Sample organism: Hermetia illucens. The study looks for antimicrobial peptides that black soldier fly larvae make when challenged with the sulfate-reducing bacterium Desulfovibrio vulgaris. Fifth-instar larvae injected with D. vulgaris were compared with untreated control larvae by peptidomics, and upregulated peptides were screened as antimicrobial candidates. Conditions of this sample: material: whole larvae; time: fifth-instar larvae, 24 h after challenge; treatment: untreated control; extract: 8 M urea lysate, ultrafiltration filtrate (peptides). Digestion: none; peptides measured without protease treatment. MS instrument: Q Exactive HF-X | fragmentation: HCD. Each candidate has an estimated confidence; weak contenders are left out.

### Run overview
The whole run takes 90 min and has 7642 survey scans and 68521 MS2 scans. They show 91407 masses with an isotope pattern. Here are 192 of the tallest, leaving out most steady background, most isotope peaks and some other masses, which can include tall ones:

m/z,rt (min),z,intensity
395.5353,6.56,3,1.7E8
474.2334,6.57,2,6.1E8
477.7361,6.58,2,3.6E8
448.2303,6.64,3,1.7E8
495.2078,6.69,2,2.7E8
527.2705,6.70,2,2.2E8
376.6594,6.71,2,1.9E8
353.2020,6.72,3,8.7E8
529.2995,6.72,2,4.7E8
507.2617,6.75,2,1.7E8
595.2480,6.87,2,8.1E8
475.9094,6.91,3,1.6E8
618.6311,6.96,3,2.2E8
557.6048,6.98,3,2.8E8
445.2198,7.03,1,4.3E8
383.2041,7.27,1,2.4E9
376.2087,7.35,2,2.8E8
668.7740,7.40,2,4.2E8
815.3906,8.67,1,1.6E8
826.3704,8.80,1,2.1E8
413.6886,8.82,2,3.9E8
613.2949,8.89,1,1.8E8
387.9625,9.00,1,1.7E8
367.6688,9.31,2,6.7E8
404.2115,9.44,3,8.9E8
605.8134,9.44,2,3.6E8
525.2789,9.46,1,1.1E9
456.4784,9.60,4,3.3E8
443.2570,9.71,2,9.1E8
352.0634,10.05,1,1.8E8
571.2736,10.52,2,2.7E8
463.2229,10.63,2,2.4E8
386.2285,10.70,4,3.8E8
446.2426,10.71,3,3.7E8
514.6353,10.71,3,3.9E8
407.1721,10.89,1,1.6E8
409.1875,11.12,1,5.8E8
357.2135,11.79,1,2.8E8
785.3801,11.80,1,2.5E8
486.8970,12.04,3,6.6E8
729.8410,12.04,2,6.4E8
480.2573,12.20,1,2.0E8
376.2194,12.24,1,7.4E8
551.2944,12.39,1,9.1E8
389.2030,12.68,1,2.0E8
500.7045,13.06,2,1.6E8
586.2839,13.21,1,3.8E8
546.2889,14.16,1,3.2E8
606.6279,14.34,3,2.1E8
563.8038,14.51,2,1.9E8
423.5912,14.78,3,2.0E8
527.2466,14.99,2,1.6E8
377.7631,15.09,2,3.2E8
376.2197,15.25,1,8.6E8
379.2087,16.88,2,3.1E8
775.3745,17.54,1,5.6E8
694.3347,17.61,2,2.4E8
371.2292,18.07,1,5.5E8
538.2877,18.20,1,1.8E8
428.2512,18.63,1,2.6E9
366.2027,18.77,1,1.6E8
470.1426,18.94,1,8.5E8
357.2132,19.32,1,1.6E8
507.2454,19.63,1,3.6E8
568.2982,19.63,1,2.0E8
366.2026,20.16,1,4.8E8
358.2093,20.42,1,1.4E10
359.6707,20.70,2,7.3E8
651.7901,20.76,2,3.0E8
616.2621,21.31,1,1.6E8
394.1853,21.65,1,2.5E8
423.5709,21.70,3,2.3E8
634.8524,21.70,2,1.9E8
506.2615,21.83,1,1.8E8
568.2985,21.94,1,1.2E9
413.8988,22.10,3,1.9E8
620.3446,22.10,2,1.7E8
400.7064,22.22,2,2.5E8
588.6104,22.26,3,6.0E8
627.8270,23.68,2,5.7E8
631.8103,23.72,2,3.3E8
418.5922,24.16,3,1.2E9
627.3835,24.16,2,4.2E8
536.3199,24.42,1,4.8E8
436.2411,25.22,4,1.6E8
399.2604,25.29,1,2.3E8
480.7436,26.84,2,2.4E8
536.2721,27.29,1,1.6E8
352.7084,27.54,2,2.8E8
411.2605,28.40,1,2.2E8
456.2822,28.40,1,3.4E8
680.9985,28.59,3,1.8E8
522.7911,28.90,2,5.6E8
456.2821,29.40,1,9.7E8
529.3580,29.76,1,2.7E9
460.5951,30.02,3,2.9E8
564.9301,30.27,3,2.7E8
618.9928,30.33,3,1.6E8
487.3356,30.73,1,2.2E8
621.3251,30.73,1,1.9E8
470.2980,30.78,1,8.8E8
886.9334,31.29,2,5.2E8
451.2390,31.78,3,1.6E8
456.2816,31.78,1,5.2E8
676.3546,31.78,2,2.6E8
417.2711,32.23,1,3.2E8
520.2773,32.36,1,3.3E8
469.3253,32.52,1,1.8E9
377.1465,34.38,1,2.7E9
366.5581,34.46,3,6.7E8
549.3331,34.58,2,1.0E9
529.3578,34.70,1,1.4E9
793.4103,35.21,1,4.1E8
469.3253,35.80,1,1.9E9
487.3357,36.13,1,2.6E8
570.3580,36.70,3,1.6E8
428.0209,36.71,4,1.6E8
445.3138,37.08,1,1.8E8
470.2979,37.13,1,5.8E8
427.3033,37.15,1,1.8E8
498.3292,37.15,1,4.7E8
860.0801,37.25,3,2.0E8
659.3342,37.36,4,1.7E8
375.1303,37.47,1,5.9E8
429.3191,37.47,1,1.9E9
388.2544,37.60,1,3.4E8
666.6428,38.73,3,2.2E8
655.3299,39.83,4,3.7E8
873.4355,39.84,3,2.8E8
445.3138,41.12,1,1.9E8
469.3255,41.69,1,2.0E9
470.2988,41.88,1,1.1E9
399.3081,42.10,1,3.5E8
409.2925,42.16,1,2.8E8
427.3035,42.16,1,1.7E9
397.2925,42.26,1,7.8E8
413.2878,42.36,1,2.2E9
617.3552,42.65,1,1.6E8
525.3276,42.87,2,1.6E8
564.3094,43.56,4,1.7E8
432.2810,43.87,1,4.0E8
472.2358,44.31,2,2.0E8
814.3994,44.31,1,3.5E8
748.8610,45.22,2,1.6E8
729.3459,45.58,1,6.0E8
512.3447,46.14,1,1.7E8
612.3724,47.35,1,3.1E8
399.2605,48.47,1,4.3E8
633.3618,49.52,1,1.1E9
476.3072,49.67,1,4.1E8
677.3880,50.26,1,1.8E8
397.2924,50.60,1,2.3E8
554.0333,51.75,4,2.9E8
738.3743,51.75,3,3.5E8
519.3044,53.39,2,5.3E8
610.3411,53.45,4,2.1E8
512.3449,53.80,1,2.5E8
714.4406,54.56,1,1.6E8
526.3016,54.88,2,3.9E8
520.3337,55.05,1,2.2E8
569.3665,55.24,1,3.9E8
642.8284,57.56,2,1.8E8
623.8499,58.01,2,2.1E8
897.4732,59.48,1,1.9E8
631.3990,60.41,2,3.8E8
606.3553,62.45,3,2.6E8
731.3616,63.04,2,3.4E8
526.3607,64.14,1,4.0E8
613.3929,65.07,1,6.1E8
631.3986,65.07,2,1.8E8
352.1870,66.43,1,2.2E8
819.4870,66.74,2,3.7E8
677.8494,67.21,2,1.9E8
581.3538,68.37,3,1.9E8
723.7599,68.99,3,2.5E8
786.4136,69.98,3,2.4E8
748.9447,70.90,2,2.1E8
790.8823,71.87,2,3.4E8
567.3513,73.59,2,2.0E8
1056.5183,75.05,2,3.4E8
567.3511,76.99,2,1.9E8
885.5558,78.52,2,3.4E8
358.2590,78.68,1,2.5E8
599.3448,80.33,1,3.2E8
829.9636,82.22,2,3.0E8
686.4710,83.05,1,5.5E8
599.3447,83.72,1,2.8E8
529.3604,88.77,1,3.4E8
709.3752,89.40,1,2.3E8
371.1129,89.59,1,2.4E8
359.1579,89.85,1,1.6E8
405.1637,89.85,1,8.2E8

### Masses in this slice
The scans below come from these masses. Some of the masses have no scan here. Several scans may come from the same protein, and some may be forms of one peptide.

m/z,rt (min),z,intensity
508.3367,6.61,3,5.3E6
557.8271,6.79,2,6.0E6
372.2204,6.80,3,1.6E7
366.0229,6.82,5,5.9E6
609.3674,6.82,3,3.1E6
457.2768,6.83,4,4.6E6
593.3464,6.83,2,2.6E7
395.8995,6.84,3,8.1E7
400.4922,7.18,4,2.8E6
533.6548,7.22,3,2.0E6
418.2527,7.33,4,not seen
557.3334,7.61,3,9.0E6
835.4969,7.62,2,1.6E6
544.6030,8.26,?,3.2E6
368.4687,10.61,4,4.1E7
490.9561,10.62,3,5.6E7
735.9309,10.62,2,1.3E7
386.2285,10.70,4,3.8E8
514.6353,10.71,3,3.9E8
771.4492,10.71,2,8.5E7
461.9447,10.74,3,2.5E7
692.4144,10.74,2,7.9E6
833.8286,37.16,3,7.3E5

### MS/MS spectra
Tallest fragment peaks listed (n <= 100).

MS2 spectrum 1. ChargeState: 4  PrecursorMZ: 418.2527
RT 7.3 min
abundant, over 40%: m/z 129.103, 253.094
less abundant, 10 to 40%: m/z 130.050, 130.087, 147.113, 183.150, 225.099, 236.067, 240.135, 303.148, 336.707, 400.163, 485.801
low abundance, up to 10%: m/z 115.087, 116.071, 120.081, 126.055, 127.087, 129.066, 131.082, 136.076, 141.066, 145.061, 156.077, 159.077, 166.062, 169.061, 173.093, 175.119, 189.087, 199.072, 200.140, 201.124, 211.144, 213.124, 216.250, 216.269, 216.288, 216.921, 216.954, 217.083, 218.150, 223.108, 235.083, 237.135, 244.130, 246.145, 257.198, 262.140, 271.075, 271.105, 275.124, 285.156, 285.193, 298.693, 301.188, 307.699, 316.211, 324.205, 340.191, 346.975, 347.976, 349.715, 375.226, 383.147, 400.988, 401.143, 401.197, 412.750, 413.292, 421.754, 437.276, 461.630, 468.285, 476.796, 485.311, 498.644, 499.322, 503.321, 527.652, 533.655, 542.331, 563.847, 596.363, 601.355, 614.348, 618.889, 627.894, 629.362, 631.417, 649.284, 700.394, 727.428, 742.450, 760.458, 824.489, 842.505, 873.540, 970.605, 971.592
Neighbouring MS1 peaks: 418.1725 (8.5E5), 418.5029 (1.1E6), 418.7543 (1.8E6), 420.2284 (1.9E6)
Leading candidate: ASEKKGVPLEKKLDK [0.99]
Source protein: Uncharacterized protein (HERILL_LOCUS8358, A0A7R8URQ8)
Fragment assignments: {"147.113": "y(1)", "262.140": "y(2)", "375.226": "y(3)", "503.321": "y(4)", "631.417": "y(5)", "316.211": "y(5)^2+", "211.144": "y(5)^3+", "760.458": "y(6)", "873.540": "y(7)", "437.276": "y(7)^2+", "970.605": "y(8)", "485.801": "y(8)^2+", "324.205": "y(8)^3+", "563.847": "y(10)^2+", "627.894": "y(11)^2+", "461.630": "y(12)^3+", "533.655": "y(14)^3+", "159.077": "b(2)", "700.394": "b(7)", "129.103": "y(1)-18", "130.087": "y(1)-17", "244.130": "y(2)-18", "485.311": "y(4)-18", "307.699": "y(5)-17^2+", "742.450": "y(6)-18", "476.796": "y(8)-18^2+", "618.889": "y(11)-18^2+", "141.066": "b(2)-18", "131.082": "a(2)", "285.193": "int(KGV)", "468.285": "int(PLEK)", "499.322": "int(LEKK)"}

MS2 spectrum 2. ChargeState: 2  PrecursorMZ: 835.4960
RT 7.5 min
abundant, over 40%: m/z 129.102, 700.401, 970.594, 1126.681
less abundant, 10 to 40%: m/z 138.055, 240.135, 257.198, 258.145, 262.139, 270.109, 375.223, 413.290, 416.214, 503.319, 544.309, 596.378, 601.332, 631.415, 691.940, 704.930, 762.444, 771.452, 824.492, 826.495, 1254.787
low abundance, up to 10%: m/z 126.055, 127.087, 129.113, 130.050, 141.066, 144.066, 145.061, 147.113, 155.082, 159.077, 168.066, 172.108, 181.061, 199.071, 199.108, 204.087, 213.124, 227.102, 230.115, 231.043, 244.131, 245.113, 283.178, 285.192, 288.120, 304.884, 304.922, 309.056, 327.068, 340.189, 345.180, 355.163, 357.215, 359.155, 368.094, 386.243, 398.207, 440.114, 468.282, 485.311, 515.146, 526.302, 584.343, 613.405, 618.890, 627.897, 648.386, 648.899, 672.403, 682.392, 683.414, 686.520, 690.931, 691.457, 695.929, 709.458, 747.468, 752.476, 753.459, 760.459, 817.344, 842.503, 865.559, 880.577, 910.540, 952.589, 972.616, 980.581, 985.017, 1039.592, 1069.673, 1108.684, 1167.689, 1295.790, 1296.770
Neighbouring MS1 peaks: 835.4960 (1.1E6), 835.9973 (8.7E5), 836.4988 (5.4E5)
The same neutral mass as scan 1, in a different charge state and at about the same time. Recurring here: that scan's y(1), y(2), y(3), y(4), y(5), y(6), y(8) and y(11)^2+.
Leading candidate: ASEKKGVPLEKKLDK [0.99]
Source protein: Uncharacterized protein (HERILL_LOCUS8358, A0A7R8URQ8)
Fragment assignments: {"147.113": "y(1)", "262.139": "y(2)", "375.223": "y(3)", "503.319": "y(4)", "631.415": "y(5)", "760.459": "y(6)", "970.594": "y(8)", "1069.673": "y(9)", "1126.681": "y(10)", "1254.787": "y(11)", "627.897": "y(11)^2+", "691.940": "y(12)^2+", "159.077": "b(2)", "288.120": "b(3)", "416.214": "b(4)", "544.309": "b(5)", "601.332": "b(6)", "700.401": "b(7)", "910.540": "b(9)", "1039.592": "b(10)", "1167.689": "b(11)", "584.343": "b(11)^2+", "648.386": "b(12)^2+", "704.930": "b(13)^2+", "762.444": "b(14)^2+", "129.102": "y(1)-18", "244.131": "y(2)-18", "245.113": "y(2)-17", "357.215": "y(3)-18", "485.311": "y(4)-18", "613.405": "y(5)-18", "952.589": "y(8)-18", "1108.684": "y(10)-18", "618.890": "y(11)-18^2+", "747.468": "y(13)-18^2+", "141.066": "b(2)-18", "270.109": "b(3)-18", "398.207": "b(4)-18", "526.302": "b(5)-18", "682.392": "b(7)-18", "695.929": "b(13)-18^2+", "672.403": "a(7)", "826.495": "parent-18^2+", "240.135": "int(EK-18)", "257.198": "int(KK)", "258.145": "int(EK)", "285.192": "int(KGV)", "340.189": "int(PLE)", "345.180": "int(SEK)", "386.243": "int(EKK)", "413.290": "int(KKGV)", "468.282": "int(PLEK)", "596.378": "int(PLEKK)", "709.458": "int(PLEKKL)"}

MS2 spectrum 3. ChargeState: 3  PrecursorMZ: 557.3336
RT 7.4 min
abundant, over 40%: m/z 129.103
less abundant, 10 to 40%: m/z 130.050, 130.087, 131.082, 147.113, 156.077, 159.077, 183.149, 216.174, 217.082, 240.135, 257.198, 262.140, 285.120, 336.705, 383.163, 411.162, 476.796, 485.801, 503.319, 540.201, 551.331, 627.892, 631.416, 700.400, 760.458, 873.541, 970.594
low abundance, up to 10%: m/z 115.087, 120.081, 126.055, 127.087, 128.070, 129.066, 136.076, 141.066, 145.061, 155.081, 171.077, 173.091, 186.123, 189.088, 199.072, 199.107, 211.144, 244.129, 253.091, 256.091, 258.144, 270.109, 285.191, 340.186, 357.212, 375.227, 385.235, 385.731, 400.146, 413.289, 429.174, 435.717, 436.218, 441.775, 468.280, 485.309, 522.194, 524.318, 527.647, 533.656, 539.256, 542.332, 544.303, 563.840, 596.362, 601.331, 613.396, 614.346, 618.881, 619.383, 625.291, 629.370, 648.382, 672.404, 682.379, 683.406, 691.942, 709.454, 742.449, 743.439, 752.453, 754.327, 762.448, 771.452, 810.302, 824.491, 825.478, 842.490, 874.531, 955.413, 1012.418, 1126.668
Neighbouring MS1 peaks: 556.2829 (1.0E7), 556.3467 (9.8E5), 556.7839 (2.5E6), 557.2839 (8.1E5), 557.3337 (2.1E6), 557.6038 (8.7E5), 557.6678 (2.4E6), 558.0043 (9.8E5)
Same neutral mass as scan 2, in a different charge state and at about the same time. Recurring here: that scan's y(2), y(3), y(4), y(5), y(6), y(8), y(11)^2+ and y(12)^2+.
Leading candidate: ASEKKGVPLEKKLDK [0.99]
Source protein: Uncharacterized protein (HERILL_LOCUS8358, A0A7R8URQ8)
Fragment assignments: {"147.113": "y(1)", "262.140": "y(2)", "375.227": "y(3)", "503.319": "y(4)", "631.416": "y(5)", "760.458": "y(6)", "873.541": "y(7)", "970.594": "y(8)", "485.801": "y(8)^2+", "563.840": "y(10)^2+", "627.892": "y(11)^2+", "691.942": "y(12)^2+", "533.656": "y(14)^3+", "159.077": "b(2)", "544.303": "b(5)", "601.331": "b(6)", "700.400": "b(7)", "648.382": "b(12)^2+", "762.448": "b(14)^2+", "129.103": "y(1)-18", "130.087": "y(1)-17", "244.129": "y(2)-18", "357.212": "y(3)-18", "485.309": "y(4)-18", "742.449": "y(6)-18", "476.796": "y(8)-18^2+", "619.383": "y(11)-17^2+", "141.066": "b(2)-18", "270.109": "b(3)-18", "131.082": "a(2)", "672.404": "a(7)", "551.331": "parent-18^3+", "285.191": "int(KGV)", "340.186": "int(PLE)", "413.289": "int(KKGV)", "468.280": "int(PLEK)"}

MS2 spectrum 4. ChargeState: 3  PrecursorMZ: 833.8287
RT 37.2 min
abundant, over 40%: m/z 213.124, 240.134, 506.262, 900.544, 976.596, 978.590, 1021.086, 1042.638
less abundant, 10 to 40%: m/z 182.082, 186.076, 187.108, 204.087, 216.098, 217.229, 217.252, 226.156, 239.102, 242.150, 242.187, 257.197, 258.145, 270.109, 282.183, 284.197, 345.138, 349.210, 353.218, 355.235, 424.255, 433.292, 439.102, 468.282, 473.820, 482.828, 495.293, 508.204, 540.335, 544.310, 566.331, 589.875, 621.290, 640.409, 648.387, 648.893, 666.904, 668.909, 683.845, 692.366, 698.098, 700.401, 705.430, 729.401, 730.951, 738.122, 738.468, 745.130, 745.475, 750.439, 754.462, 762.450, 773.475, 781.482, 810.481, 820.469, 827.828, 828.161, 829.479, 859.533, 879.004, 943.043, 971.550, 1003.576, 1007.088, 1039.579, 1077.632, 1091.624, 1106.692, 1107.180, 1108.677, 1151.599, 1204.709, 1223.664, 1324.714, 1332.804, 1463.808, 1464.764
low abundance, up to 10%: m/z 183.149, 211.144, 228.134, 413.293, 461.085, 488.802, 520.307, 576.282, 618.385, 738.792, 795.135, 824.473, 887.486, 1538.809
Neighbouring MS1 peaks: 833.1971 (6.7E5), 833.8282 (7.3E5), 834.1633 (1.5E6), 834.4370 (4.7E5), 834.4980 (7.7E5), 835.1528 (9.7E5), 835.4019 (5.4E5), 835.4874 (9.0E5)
Relative to scan 1, the neutral mass is about 829.48 Da heavier. The peaks in common include scan 1's b(7). Moved by the same mass, divided by the ion's charge: scan 1's y(1) to 976.596 (y(9) here), y(2) to 1091.624 (y(10) here), y(3) to 1204.709 (y(11) here), y(4) to 1332.804 (y(12) here), y(5)^2+ to 730.951 (y(13)^2+ here).
Leading candidate: ASEKKGVPLEKKLDKRGLLGLGY [0.99]
Source protein: Uncharacterized protein (HERILL_LOCUS8358, A0A7R8URQ8)
Fragment assignments: {"182.082": "y(1)", "239.102": "y(2)", "976.596": "y(9)", "488.802": "y(9)^2+", "1091.624": "y(10)", "1204.709": "y(11)", "1332.804": "y(12)", "666.904": "y(12)^2+", "730.951": "y(13)^2+", "900.544": "y(16)^2+", "978.590": "y(18)^2+", "1042.638": "y(19)^2+", "1106.692": "y(20)^2+", "738.122": "y(20)^3+", "544.310": "b(5)", "700.401": "b(7)", "1039.579": "b(10)", "648.387": "b(12)^2+", "762.450": "b(14)^2+", "270.109": "b(3)-18", "827.828": "parent-18^3+", "828.161": "parent-17^3+", "228.134": "int(GLG)", "284.197": "int(GLL)", "468.282": "int(PLEK)", "648.893": "b(12)^2+ isotope"}

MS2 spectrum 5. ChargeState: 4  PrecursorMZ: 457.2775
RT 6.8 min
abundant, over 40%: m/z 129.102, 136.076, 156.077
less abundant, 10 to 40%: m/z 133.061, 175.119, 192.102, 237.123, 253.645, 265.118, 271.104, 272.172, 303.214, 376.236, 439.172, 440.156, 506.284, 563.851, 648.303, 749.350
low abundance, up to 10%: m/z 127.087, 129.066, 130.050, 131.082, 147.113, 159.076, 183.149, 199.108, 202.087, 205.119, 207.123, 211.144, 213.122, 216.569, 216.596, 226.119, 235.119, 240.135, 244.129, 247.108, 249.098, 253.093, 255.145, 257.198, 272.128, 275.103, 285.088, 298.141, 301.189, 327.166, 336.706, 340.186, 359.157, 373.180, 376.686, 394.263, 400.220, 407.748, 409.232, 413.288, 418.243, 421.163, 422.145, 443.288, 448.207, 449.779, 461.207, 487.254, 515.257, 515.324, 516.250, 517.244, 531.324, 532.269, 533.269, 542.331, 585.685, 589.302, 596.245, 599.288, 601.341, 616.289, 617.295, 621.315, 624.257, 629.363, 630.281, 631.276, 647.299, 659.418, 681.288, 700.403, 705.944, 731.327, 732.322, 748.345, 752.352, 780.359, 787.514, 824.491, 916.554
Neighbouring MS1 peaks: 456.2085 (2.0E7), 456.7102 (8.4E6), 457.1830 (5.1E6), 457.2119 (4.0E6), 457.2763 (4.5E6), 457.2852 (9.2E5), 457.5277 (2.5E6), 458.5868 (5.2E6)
Relative to scan 1, the neutral mass is about 156.10 Da heavier. Shared peaks include scan 1's b(2) and b(7). Shifted by that mass: that scan's y(1) to 303.214 (y(2) here), y(2) to 418.243 (y(3) here), y(3) to 531.324 (y(4) here), y(4) to 659.418 (y(5) here), y(5) to 787.514 (y(6) here).
Leading candidate: ASEKKGVPLEKKLDKR [0.90]
Source protein: Uncharacterized protein (HERILL_LOCUS8358, A0A7R8URQ8)
Fragment assignments: {"175.119": "y(1)", "303.214": "y(2)", "418.243": "y(3)", "531.324": "y(4)", "659.418": "y(5)", "787.514": "y(6)", "394.263": "y(6)^2+", "916.554": "y(7)", "515.324": "y(8)^2+", "563.851": "y(9)^2+", "376.236": "y(9)^3+", "705.944": "y(12)^2+", "585.685": "y(15)^3+", "159.076": "b(2)", "700.403": "b(7)", "449.779": "y(7)-18^2+", "131.082": "a(2)"}

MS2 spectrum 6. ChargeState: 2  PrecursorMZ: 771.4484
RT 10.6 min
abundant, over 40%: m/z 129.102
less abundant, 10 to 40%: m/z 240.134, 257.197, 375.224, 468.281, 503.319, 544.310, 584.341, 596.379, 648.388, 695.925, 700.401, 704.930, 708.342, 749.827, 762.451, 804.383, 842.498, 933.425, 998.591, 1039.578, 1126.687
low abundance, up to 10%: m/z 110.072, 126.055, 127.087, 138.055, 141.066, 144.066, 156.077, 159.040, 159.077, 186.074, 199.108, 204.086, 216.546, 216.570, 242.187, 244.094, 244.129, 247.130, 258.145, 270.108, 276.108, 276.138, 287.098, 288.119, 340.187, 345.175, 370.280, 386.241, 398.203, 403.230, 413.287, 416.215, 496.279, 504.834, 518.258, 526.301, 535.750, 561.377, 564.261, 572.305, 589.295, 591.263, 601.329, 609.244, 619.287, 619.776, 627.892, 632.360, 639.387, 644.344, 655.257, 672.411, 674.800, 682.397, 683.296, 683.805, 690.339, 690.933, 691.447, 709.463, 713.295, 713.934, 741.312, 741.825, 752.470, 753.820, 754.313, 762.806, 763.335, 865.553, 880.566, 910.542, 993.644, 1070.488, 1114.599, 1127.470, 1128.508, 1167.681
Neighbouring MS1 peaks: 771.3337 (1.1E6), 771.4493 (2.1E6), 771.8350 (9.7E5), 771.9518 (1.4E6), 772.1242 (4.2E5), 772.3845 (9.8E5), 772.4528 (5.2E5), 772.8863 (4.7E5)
Against scan 2, this peptide measures about 128.10 Da lighter. The peaks in common include that scan's b(6), b(7), b(9), b(10), b(11), b(11)^2+, b(12)^2+ and b(13)^2+. Shifted by that mass: scan 2's y(3) to 247.130 (y(2) here), y(4) to 375.224 (y(3) here), y(5) to 503.319 (y(4) here), y(6) to 632.360 (y(5) here), y(8) to 842.498 (y(7) here).
Leading candidate: ASEKKGVPLEKKLD [0.99]
Source protein: Uncharacterized protein (HERILL_LOCUS8358, A0A7R8URQ8)
Fragment assignments: {"247.130": "y(2)", "375.224": "y(3)", "503.319": "y(4)", "632.360": "y(5)", "842.498": "y(7)", "998.591": "y(9)", "1126.687": "y(10)", "627.892": "y(11)^2+", "159.077": "b(2)", "288.119": "b(3)", "416.215": "b(4)", "544.310": "b(5)", "601.329": "b(6)", "700.401": "b(7)", "910.542": "b(9)", "1039.578": "b(10)", "1167.681": "b(11)", "584.341": "b(11)^2+", "648.388": "b(12)^2+", "704.930": "b(13)^2+", "141.066": "b(2)-18", "270.108": "b(3)-18", "398.203": "b(4)-18", "526.301": "b(5)-18", "639.387": "b(12)-18^2+", "695.925": "b(13)-18^2+", "762.451": "parent-18^2+", "340.187": "int(PLE)", "345.175": "int(SEK)", "370.280": "int(KKL)", "386.241": "int(EKK)", "413.287": "int(KKGV)", "468.281": "int(PLEK)", "596.379": "int(PLEKK)", "709.463": "int(PLEKKL)"}

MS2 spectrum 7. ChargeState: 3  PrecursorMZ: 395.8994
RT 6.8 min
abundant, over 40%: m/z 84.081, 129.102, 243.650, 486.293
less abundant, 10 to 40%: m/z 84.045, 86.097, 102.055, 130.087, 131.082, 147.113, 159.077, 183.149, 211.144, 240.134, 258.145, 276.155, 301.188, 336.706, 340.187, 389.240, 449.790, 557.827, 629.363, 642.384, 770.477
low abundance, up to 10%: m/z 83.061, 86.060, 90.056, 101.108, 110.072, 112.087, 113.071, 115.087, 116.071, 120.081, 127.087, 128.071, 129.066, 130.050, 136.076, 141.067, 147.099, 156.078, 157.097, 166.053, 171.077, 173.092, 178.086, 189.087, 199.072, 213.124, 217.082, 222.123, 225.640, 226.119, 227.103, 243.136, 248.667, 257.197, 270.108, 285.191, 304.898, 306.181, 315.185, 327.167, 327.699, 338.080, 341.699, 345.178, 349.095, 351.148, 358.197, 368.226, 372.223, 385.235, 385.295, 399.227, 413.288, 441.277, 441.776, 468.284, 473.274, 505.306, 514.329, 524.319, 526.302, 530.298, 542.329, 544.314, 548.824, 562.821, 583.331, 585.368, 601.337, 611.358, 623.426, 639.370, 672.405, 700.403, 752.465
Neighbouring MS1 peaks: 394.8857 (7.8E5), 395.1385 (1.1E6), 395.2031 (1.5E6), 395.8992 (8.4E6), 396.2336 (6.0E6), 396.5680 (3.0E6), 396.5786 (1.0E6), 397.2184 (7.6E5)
Compared with scan 6, the neutral mass is about 356.21 Da lighter. The peaks in common include that scan's b(2), b(5), b(6) and b(7). Moved by the same mass: that scan's y(4) to 147.113 (y(1) here), y(5) to 276.155 (y(2) here), y(7) to 486.293 (y(4) here), y(9) to 642.384 (y(6) here), y(10) to 770.477 (y(7) here).
Leading candidate: ASEKKGVPLEK [0.99]
Source protein: Uncharacterized protein (HERILL_LOCUS8358, A0A7R8URQ8)
Fragment assignments: {"147.113": "y(1)", "276.155": "y(2)", "389.240": "y(3)", "486.293": "y(4)", "243.650": "y(4)^2+", "585.368": "y(5)", "642.384": "y(6)", "770.477": "y(7)", "449.790": "y(8)^2+", "557.827": "y(10)^2+", "372.223": "y(10)^3+", "159.077": "b(2)", "544.314": "b(5)", "601.337": "b(6)", "700.403": "b(7)", "399.227": "b(8)^2+", "129.102": "y(1)-18", "130.087": "y(1)-17", "258.145": "y(2)-18", "468.284": "y(4)-18", "752.465": "y(7)-18", "441.277": "y(8)-17^2+", "505.306": "y(9)-18^2+", "548.824": "y(10)-18^2+", "141.067": "b(2)-18", "270.108": "b(3)-18", "526.302": "b(5)-18", "341.699": "b(7)-18^2+", "131.082": "a(2)", "672.405": "a(7)", "157.097": "int(GV)", "183.149": "int(PL-28)", "189.087": "int(SE-28)", "199.072": "int(SE-18)", "211.144": "int(PL)", "217.082": "int(SE)", "243.136": "int(LE)", "257.197": "int(KK)", "285.191": "int(KGV)", "327.167": "int(SEK-18)", "340.187": "int(PLE)", "345.178": "int(SEK)", "413.288": "int(KKGV)", "473.274": "int(SEKK)", "84.045": "E-18 immonium", "84.081": "K-17 immonium", "86.097": "L/I immonium", "101.108": "K immonium", "102.055": "E immonium"}

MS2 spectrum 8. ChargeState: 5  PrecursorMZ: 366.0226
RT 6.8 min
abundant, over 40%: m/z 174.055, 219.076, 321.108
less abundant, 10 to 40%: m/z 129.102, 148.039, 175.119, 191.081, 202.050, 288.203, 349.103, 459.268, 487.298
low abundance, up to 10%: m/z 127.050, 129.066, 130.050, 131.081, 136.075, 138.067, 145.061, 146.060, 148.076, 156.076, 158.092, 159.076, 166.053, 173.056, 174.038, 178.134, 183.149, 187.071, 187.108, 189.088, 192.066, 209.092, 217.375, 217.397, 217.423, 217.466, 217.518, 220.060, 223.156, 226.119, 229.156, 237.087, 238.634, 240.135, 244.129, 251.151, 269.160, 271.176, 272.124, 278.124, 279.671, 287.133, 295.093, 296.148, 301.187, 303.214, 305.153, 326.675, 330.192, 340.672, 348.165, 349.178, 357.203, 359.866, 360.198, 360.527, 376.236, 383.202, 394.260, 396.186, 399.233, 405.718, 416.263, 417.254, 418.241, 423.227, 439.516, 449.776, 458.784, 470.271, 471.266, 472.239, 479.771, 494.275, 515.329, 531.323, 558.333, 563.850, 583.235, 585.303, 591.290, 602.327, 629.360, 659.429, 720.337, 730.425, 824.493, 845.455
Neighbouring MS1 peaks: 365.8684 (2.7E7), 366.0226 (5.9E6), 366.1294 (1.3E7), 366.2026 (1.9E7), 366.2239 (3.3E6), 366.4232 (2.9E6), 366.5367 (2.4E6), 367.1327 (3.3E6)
Same neutral mass as scan 5, in a different charge state and at about the same time. Recurring here: scan 5's y(2), y(3), y(4), y(5), y(6)^2+, y(8)^2+, y(9)^2+ and y(9)^3+.
Leading candidate: ASEKKGVPLEKKLDKR [0.90]
Source protein: Uncharacterized protein (HERILL_LOCUS8358, A0A7R8URQ8)
Fragment assignments: {"175.119": "y(1)", "303.214": "y(2)", "418.241": "y(3)", "531.323": "y(4)", "659.429": "y(5)", "394.260": "y(6)^2+", "458.784": "y(7)^2+", "515.329": "y(8)^2+", "563.850": "y(9)^2+", "376.236": "y(9)^3+", "159.076": "b(2)", "399.233": "b(8)^2+", "158.092": "y(1)-17", "449.776": "y(7)-18^2+", "131.081": "a(2)"}

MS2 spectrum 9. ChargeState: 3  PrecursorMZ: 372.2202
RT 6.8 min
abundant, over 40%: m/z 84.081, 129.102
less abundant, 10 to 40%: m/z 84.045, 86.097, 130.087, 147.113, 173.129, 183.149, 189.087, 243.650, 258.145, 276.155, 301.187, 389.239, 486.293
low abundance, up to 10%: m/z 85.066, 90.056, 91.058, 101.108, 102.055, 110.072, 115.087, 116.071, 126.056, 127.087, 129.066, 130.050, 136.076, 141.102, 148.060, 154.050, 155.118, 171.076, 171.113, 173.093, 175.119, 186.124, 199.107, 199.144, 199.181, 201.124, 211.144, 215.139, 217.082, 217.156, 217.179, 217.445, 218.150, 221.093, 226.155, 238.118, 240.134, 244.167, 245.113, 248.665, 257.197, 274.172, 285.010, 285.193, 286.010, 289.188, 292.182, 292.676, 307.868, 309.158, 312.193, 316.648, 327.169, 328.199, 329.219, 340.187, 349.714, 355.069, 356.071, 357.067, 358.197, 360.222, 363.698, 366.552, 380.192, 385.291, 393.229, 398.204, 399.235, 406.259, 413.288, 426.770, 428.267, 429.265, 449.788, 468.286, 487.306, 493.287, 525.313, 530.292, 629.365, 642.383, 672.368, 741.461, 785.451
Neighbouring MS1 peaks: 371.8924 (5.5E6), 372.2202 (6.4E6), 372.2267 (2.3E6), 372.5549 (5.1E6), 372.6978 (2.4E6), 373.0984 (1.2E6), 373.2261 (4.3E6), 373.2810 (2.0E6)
Relative to scan 7, this peptide measures about 71.04 Da lighter. The peaks in common include scan 7's y(1), y(2), y(3), y(4), y(4)^2+, y(6) and y(8)^2+. Moved by the same mass: that scan's b(6) to 530.292 (b(5) here), b(7) to 629.365 (b(6) here).
Leading candidate: SEKKGVPLEK [0.99]
Source protein: Uncharacterized protein (HERILL_LOCUS8358, A0A7R8URQ8)
Fragment assignments: {"147.113": "y(1)", "276.155": "y(2)", "389.239": "y(3)", "486.293": "y(4)", "243.650": "y(4)^2+", "642.383": "y(6)", "449.788": "y(8)^2+", "217.082": "b(2)", "173.093": "b(3)^2+", "530.292": "b(5)", "629.365": "b(6)", "129.102": "y(1)-18", "130.087": "y(1)-17", "258.145": "y(2)-18", "468.286": "y(4)-18", "327.169": "b(3)-18", "189.087": "a(2)", "285.193": "int(KGV)", "340.187": "int(PLE)", "413.288": "int(KKGV)", "84.045": "E-18 immonium", "84.081": "K-17 immonium", "86.097": "L/I immonium", "101.108": "K immonium", "102.055": "E immonium"}

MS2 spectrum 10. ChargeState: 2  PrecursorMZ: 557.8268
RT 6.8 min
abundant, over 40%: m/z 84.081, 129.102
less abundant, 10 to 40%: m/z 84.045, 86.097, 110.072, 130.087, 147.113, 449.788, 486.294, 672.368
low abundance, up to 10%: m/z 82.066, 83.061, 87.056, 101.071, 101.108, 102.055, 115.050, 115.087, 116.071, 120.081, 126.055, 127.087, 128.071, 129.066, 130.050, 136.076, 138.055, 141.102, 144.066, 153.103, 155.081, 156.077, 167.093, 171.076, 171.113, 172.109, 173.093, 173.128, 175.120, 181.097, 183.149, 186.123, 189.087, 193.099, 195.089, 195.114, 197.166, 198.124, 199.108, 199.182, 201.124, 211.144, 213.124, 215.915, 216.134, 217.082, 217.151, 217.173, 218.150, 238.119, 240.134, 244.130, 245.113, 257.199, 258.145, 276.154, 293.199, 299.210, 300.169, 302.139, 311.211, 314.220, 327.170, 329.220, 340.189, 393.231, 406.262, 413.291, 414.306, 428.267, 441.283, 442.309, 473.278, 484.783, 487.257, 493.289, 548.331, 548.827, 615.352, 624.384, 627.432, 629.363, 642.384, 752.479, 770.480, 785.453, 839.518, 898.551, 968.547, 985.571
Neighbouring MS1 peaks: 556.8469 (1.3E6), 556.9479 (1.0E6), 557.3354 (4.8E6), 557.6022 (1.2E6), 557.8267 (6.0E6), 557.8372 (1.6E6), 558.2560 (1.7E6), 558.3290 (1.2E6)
Same neutral mass as scan 9, at another charge and at about the same time. The peaks in common include scan 9's b(2), b(6), y(1), y(2), y(4), y(6) and y(8)^2+.
Leading candidate: SEKKGVPLEK [0.99]
Source protein: Uncharacterized protein (HERILL_LOCUS8358, A0A7R8URQ8)
Fragment assignments: {"147.113": "y(1)", "276.154": "y(2)", "486.294": "y(4)", "642.384": "y(6)", "770.480": "y(7)", "449.788": "y(8)^2+", "217.082": "b(2)", "473.278": "b(4)", "629.363": "b(6)", "968.547": "b(9)", "484.783": "b(9)^2+", "129.102": "y(1)-18", "130.087": "y(1)-17", "258.145": "y(2)-18", "624.384": "y(6)-18", "752.479": "y(7)-18", "441.283": "y(8)-17^2+", "327.170": "b(3)-18", "189.087": "a(2)", "548.827": "parent-18^2+", "314.220": "int(KKG)", "340.189": "int(PLE)", "413.291": "int(KKGV)", "84.045": "E-18 immonium", "84.081": "K-17 immonium", "86.097": "L/I immonium", "101.108": "K immonium", "102.055": "E immonium"}

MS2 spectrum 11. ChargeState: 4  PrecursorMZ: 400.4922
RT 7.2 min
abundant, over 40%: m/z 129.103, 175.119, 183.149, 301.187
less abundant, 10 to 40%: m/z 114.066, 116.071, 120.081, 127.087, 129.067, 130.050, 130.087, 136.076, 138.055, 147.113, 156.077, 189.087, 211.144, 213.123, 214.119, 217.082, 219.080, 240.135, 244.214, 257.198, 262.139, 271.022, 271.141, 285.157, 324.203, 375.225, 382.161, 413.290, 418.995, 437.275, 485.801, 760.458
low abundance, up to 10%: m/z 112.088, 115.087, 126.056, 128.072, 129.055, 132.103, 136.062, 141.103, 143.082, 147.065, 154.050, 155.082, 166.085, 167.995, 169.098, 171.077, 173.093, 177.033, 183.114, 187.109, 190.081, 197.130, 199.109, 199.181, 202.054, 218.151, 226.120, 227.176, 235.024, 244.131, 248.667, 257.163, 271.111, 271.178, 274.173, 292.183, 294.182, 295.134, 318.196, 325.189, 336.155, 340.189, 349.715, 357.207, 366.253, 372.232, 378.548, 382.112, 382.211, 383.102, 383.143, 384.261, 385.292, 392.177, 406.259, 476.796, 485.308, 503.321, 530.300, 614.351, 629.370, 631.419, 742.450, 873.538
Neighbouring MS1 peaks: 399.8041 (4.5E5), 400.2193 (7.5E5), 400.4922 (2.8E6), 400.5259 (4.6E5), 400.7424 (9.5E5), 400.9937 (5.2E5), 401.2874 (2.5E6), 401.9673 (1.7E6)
Compared with scan 2, this peptide measures about 71.04 Da lighter. Recurring here: that scan's y(1), y(2), y(3), y(4), y(5) and y(6). Shifted by that mass: scan 2's b(3) to 217.082 (b(2) here), b(6) to 530.300 (b(5) here), b(7) to 629.370 (b(6) here).
Leading candidate: SEKKGVPLEKKLDK [0.99]
Source protein: Uncharacterized protein (HERILL_LOCUS8358, A0A7R8URQ8)
Fragment assignments: {"147.113": "y(1)", "262.139": "y(2)", "375.225": "y(3)", "503.321": "y(4)", "631.419": "y(5)", "211.144": "y(5)^3+", "760.458": "y(6)", "873.538": "y(7)", "437.275": "y(7)^2+", "485.801": "y(8)^2+", "324.203": "y(8)^3+", "217.082": "b(2)", "173.093": "b(3)^2+", "530.300": "b(5)", "629.370": "b(6)", "129.103": "y(1)-18", "130.087": "y(1)-17", "244.131": "y(2)-18", "485.308": "y(4)-18", "742.450": "y(6)-18", "476.796": "y(8)-18^2+", "189.087": "a(2)", "340.189": "int(PLE)", "413.290": "int(KKGV)"}

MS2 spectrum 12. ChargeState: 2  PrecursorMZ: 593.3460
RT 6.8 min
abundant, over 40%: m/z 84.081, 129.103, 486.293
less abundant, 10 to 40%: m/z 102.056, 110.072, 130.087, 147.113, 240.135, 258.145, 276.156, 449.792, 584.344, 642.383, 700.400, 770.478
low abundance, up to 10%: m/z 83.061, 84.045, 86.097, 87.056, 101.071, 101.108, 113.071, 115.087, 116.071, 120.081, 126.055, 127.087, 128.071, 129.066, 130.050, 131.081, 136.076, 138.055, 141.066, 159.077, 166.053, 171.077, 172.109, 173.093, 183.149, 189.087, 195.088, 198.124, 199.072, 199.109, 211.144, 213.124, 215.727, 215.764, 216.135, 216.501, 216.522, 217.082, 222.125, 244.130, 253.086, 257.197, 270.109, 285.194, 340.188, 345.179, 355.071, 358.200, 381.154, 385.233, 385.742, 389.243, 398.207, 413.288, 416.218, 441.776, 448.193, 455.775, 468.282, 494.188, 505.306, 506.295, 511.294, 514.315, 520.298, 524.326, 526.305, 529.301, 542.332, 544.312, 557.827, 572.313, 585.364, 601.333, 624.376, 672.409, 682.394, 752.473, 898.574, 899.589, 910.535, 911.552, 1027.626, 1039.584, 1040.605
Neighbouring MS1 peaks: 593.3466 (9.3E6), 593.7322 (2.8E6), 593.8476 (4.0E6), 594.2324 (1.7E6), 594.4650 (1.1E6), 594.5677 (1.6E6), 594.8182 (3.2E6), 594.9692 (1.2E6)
Same neutral mass as scan 7, at another charge and at about the same time. Recurring here: scan 7's y(2), y(3), y(4), y(5), y(6), y(7), y(8)^2+ and y(10)^2+.
Leading candidate: ASEKKGVPLEK [0.99]
Source protein: Uncharacterized protein (HERILL_LOCUS8358, A0A7R8URQ8)
Fragment assignments: {"147.113": "y(1)", "276.156": "y(2)", "389.243": "y(3)", "486.293": "y(4)", "585.364": "y(5)", "642.383": "y(6)", "770.478": "y(7)", "385.742": "y(7)^2+", "898.574": "y(8)", "449.792": "y(8)^2+", "1027.626": "y(9)", "514.315": "y(9)^2+", "557.827": "y(10)^2+", "159.077": "b(2)", "416.218": "b(4)", "544.312": "b(5)", "601.333": "b(6)", "700.400": "b(7)", "910.535": "b(9)", "455.775": "b(9)^2+", "1039.584": "b(10)", "520.298": "b(10)^2+", "129.103": "y(1)-18", "130.087": "y(1)-17", "258.145": "y(2)-18", "468.282": "y(4)-18", "624.376": "y(6)-18", "752.473": "y(7)-18", "505.306": "y(9)-18^2+", "141.066": "b(2)-18", "270.109": "b(3)-18", "398.207": "b(4)-18", "526.305": "b(5)-18", "682.394": "b(7)-18", "511.294": "b(10)-18^2+", "131.081": "a(2)", "672.409": "a(7)", "584.344": "parent-18^2+", "183.149": "int(PL-28)", "189.087": "int(SE-28)", "199.072": "int(SE-18)", "211.144": "int(PL)", "217.082": "int(SE)", "257.197": "int(KK)", "285.194": "int(KGV)", "340.188": "int(PLE)", "345.179": "int(SEK)", "413.288": "int(KKGV)", "84.045": "E-18 immonium", "84.081": "K-17 immonium", "86.097": "L/I immonium", "101.108": "K immonium", "102.056": "E immonium"}

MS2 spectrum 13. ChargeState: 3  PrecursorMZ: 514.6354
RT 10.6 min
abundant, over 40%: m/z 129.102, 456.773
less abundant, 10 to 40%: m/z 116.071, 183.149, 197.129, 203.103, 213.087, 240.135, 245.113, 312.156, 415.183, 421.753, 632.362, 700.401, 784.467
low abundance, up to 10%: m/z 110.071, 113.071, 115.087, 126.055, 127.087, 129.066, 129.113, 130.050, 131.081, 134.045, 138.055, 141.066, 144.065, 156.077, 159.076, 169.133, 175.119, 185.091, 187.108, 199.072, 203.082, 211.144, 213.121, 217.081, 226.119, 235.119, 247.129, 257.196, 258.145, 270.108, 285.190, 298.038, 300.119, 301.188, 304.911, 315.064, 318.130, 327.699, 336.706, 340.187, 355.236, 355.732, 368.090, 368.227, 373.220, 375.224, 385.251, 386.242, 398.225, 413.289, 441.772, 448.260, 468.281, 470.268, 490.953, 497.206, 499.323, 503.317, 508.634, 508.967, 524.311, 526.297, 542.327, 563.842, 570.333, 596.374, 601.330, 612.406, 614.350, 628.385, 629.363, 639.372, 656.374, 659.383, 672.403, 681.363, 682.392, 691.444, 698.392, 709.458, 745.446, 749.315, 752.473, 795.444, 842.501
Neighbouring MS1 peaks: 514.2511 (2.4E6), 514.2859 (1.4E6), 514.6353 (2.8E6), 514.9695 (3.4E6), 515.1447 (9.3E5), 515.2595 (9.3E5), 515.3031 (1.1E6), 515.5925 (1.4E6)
The same neutral mass as scan 6, at another charge and at about the same time. The peaks in common include scan 6's b(2), b(6), b(7), y(2), y(3), y(4), y(5) and y(7).
Leading candidate: ASEKKGVPLEKKLD [0.99]
Source protein: Uncharacterized protein (HERILL_LOCUS8358, A0A7R8URQ8)
Fragment assignments: {"134.045": "y(1)", "247.129": "y(2)", "375.224": "y(3)", "503.317": "y(4)", "632.362": "y(5)", "745.446": "y(6)", "842.501": "y(7)", "421.753": "y(7)^2+", "563.842": "y(10)^2+", "490.953": "y(13)^3+", "159.076": "b(2)", "601.330": "b(6)", "700.401": "b(7)", "614.350": "y(5)-18", "141.066": "b(2)-18", "270.108": "b(3)-18", "526.297": "b(5)-18", "682.392": "b(7)-18", "131.081": "a(2)", "672.403": "a(7)", "508.634": "parent-18^3+", "285.190": "int(KGV)", "340.187": "int(PLE)", "368.227": "int(EKK-18)", "386.242": "int(EKK)", "413.289": "int(KKGV)", "468.281": "int(PLEK)", "499.323": "int(LEKK)", "596.374": "int(PLEKK)", "709.458": "int(PLEKKL)", "508.967": "parent-18^3+ isotope"}

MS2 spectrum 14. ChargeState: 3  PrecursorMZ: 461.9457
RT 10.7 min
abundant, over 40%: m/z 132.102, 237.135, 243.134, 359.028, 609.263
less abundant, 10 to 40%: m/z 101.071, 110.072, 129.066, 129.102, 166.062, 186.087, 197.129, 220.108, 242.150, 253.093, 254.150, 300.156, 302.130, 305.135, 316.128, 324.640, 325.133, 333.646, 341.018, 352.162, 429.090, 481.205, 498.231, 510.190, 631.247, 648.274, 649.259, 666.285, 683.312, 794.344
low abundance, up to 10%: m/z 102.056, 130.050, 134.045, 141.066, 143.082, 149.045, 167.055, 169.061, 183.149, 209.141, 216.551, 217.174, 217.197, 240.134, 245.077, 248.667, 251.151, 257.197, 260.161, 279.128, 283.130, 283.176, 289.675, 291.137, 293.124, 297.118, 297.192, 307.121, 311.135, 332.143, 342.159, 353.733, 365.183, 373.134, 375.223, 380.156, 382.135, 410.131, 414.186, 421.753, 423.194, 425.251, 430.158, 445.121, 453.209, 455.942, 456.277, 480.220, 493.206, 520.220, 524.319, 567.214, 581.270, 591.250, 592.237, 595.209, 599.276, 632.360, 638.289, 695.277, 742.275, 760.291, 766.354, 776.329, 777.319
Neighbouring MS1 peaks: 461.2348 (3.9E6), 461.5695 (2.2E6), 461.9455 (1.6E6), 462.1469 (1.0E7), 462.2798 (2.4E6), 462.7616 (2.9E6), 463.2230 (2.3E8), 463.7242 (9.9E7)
Against scan 13, the neutral mass is about 158.07 Da lighter. Recurring here: that scan's y(1), y(3), y(5) and y(7)^2+.
Leading candidate: EKKGVPLEKKLD [0.85] / something unlisted [0.15]
Source protein: Uncharacterized protein (HERILL_LOCUS8358, A0A7R8URQ8)
Fragment assignments: {"134.045": "y(1)", "375.223": "y(3)", "632.360": "y(5)", "421.753": "y(7)^2+", "240.134": "b(2)-18", "425.251": "b(4)-18", "524.319": "b(5)-18", "102.056": "a(1)", "455.942": "parent-18^3+", "456.277": "parent-17^3+"}

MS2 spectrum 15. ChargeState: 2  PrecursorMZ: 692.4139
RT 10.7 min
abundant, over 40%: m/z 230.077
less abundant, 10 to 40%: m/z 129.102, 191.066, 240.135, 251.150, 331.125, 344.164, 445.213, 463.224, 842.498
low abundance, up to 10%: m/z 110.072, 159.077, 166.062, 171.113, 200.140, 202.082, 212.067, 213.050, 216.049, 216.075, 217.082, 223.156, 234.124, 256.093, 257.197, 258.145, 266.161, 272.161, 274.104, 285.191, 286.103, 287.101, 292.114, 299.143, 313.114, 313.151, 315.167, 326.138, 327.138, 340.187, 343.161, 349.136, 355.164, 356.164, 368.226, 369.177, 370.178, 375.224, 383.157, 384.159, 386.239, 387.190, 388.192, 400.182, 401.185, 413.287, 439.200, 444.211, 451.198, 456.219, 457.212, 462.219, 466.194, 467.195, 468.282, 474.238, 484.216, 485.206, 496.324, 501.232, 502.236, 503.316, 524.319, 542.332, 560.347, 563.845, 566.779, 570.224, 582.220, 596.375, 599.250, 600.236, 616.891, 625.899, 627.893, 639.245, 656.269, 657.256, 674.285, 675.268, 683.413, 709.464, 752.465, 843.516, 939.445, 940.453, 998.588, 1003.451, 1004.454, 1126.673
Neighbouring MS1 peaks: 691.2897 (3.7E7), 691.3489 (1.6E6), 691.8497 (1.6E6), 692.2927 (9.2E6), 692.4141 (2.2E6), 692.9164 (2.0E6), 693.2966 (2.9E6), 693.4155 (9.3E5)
Against scan 6, the neutral mass is about 158.07 Da lighter. Recurring here: that scan's y(3), y(4), y(7), y(9), y(10) and y(11)^2+. Moved by the same mass, divided by the ion's charge: scan 6's b(4) to 258.145 (b(2) here), b(5) to 386.239 (b(3) here), b(7) to 542.332 (b(5) here), b(9) to 752.465 (b(7) here), b(13)^2+ to 625.899 (b(11)^2+ here).
Leading candidate: EKKGVPLEKKLD [0.99]
Source protein: Uncharacterized protein (HERILL_LOCUS8358, A0A7R8URQ8)
Fragment assignments: {"375.224": "y(3)", "503.316": "y(4)", "842.498": "y(7)", "998.588": "y(9)", "1126.673": "y(10)", "563.845": "y(10)^2+", "627.893": "y(11)^2+", "258.145": "b(2)", "386.239": "b(3)", "542.332": "b(5)", "752.465": "b(7)", "625.899": "b(11)^2+", "240.135": "b(2)-18", "368.226": "b(3)-18", "524.319": "b(5)-18", "560.347": "b(10)-18^2+", "616.891": "b(11)-18^2+", "683.413": "parent-18^2+"}

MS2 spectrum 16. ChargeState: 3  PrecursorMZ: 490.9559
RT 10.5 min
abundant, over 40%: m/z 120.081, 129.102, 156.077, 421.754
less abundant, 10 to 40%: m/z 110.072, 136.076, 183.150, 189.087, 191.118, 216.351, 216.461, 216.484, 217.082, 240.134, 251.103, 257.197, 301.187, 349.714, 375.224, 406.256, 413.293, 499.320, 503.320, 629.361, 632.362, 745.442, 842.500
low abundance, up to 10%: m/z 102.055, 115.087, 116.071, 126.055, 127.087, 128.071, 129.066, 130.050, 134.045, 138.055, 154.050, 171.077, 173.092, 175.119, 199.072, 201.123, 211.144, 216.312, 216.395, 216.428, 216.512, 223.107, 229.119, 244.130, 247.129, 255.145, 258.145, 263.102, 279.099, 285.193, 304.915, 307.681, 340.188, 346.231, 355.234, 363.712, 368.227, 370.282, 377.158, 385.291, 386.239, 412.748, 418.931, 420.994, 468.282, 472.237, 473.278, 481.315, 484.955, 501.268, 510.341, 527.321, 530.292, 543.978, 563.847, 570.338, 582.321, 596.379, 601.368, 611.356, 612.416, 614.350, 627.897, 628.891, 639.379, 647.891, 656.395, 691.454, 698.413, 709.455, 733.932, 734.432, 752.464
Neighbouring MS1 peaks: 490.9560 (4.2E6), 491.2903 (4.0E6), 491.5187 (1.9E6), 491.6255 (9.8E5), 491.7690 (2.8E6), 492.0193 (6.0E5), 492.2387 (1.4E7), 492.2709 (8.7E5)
Against scan 6, this peptide measures about 71.04 Da lighter. The peaks in common include scan 6's y(2), y(3), y(4), y(5), y(7) and y(11)^2+. Moved by the same mass: that scan's b(3) to 217.082 (b(2) here), b(5) to 473.278 (b(4) here), b(6) to 530.292 (b(5) here), b(7) to 629.361 (b(6) here).
Leading candidate: SEKKGVPLEKKLD [0.99]
Source protein: Uncharacterized protein (HERILL_LOCUS8358, A0A7R8URQ8)
Fragment assignments: {"134.045": "y(1)", "247.129": "y(2)", "375.224": "y(3)", "503.320": "y(4)", "632.362": "y(5)", "745.442": "y(6)", "842.500": "y(7)", "421.754": "y(7)^2+", "563.847": "y(10)^2+", "627.897": "y(11)^2+", "418.931": "y(11)^3+", "217.082": "b(2)", "173.092": "b(3)^2+", "473.278": "b(4)", "530.292": "b(5)", "629.361": "b(6)", "363.712": "b(7)^2+", "229.119": "y(2)-18", "614.350": "y(5)-18", "307.681": "y(5)-18^2+", "412.748": "y(7)-18^2+", "199.072": "b(2)-18", "611.356": "b(6)-18", "189.087": "a(2)", "601.368": "a(6)", "484.955": "parent-18^3+", "285.193": "int(KGV)", "340.188": "int(PLE)", "368.227": "int(EKK-18)", "370.282": "int(KKL)", "386.239": "int(EKK)", "468.282": "int(PLEK)", "596.379": "int(PLEKK)", "102.055": "E immonium"}

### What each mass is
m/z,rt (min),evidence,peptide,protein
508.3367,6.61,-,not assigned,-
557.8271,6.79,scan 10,SEKKGVPLEK,Uncharacterized protein (A0A7R8URQ8)
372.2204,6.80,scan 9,SEKKGVPLEK,Uncharacterized protein (A0A7R8URQ8)
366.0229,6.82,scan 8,ASEKKGVPLEKKLDKR,Uncharacterized protein (A0A7R8URQ8)
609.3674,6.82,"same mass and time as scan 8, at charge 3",ASEKKGVPLEKKLDKR,Uncharacterized protein (A0A7R8URQ8)
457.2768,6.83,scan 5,ASEKKGVPLEKKLDKR,Uncharacterized protein (A0A7R8URQ8)
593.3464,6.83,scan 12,ASEKKGVPLEK,Uncharacterized protein (A0A7R8URQ8)
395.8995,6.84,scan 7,ASEKKGVPLEK,Uncharacterized protein (A0A7R8URQ8)
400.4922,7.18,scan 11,SEKKGVPLEKKLDK,Uncharacterized protein (A0A7R8URQ8)
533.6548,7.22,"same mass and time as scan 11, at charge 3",SEKKGVPLEKKLDK,Uncharacterized protein (A0A7R8URQ8)
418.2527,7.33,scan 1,ASEKKGVPLEKKLDK,Uncharacterized protein (A0A7R8URQ8)
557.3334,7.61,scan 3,ASEKKGVPLEKKLDK,Uncharacterized protein (A0A7R8URQ8)
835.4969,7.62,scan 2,ASEKKGVPLEKKLDK,Uncharacterized protein (A0A7R8URQ8)
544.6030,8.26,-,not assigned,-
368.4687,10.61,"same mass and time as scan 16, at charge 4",SEKKGVPLEKKLD,Uncharacterized protein (A0A7R8URQ8)
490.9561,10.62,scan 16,SEKKGVPLEKKLD,Uncharacterized protein (A0A7R8URQ8)
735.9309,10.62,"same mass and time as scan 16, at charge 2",SEKKGVPLEKKLD,Uncharacterized protein (A0A7R8URQ8)
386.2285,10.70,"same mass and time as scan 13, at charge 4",ASEKKGVPLEKKLD,Uncharacterized protein (A0A7R8URQ8)
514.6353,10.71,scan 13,ASEKKGVPLEKKLD,Uncharacterized protein (A0A7R8URQ8)
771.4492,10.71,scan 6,ASEKKGVPLEKKLD,Uncharacterized protein (A0A7R8URQ8)
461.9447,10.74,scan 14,EKKGVPLEKKLD,Uncharacterized protein (A0A7R8URQ8)
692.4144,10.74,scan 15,EKKGVPLEKKLD,Uncharacterized protein (A0A7R8URQ8)
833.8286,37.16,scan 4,ASEKKGVPLEKKLDKRGLLGLGY,Uncharacterized protein (A0A7R8URQ8)

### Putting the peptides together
- Scans 1, 2, 3, 4, 5, 6, 7, 8, 9, 10, 11, 12, 13, 14, 15 and 16: 9 peptides of Uncharacterized protein (HERILL_LOCUS8358, A0A7R8URQ8). These scans cover residues 17-39 of its 613 residues.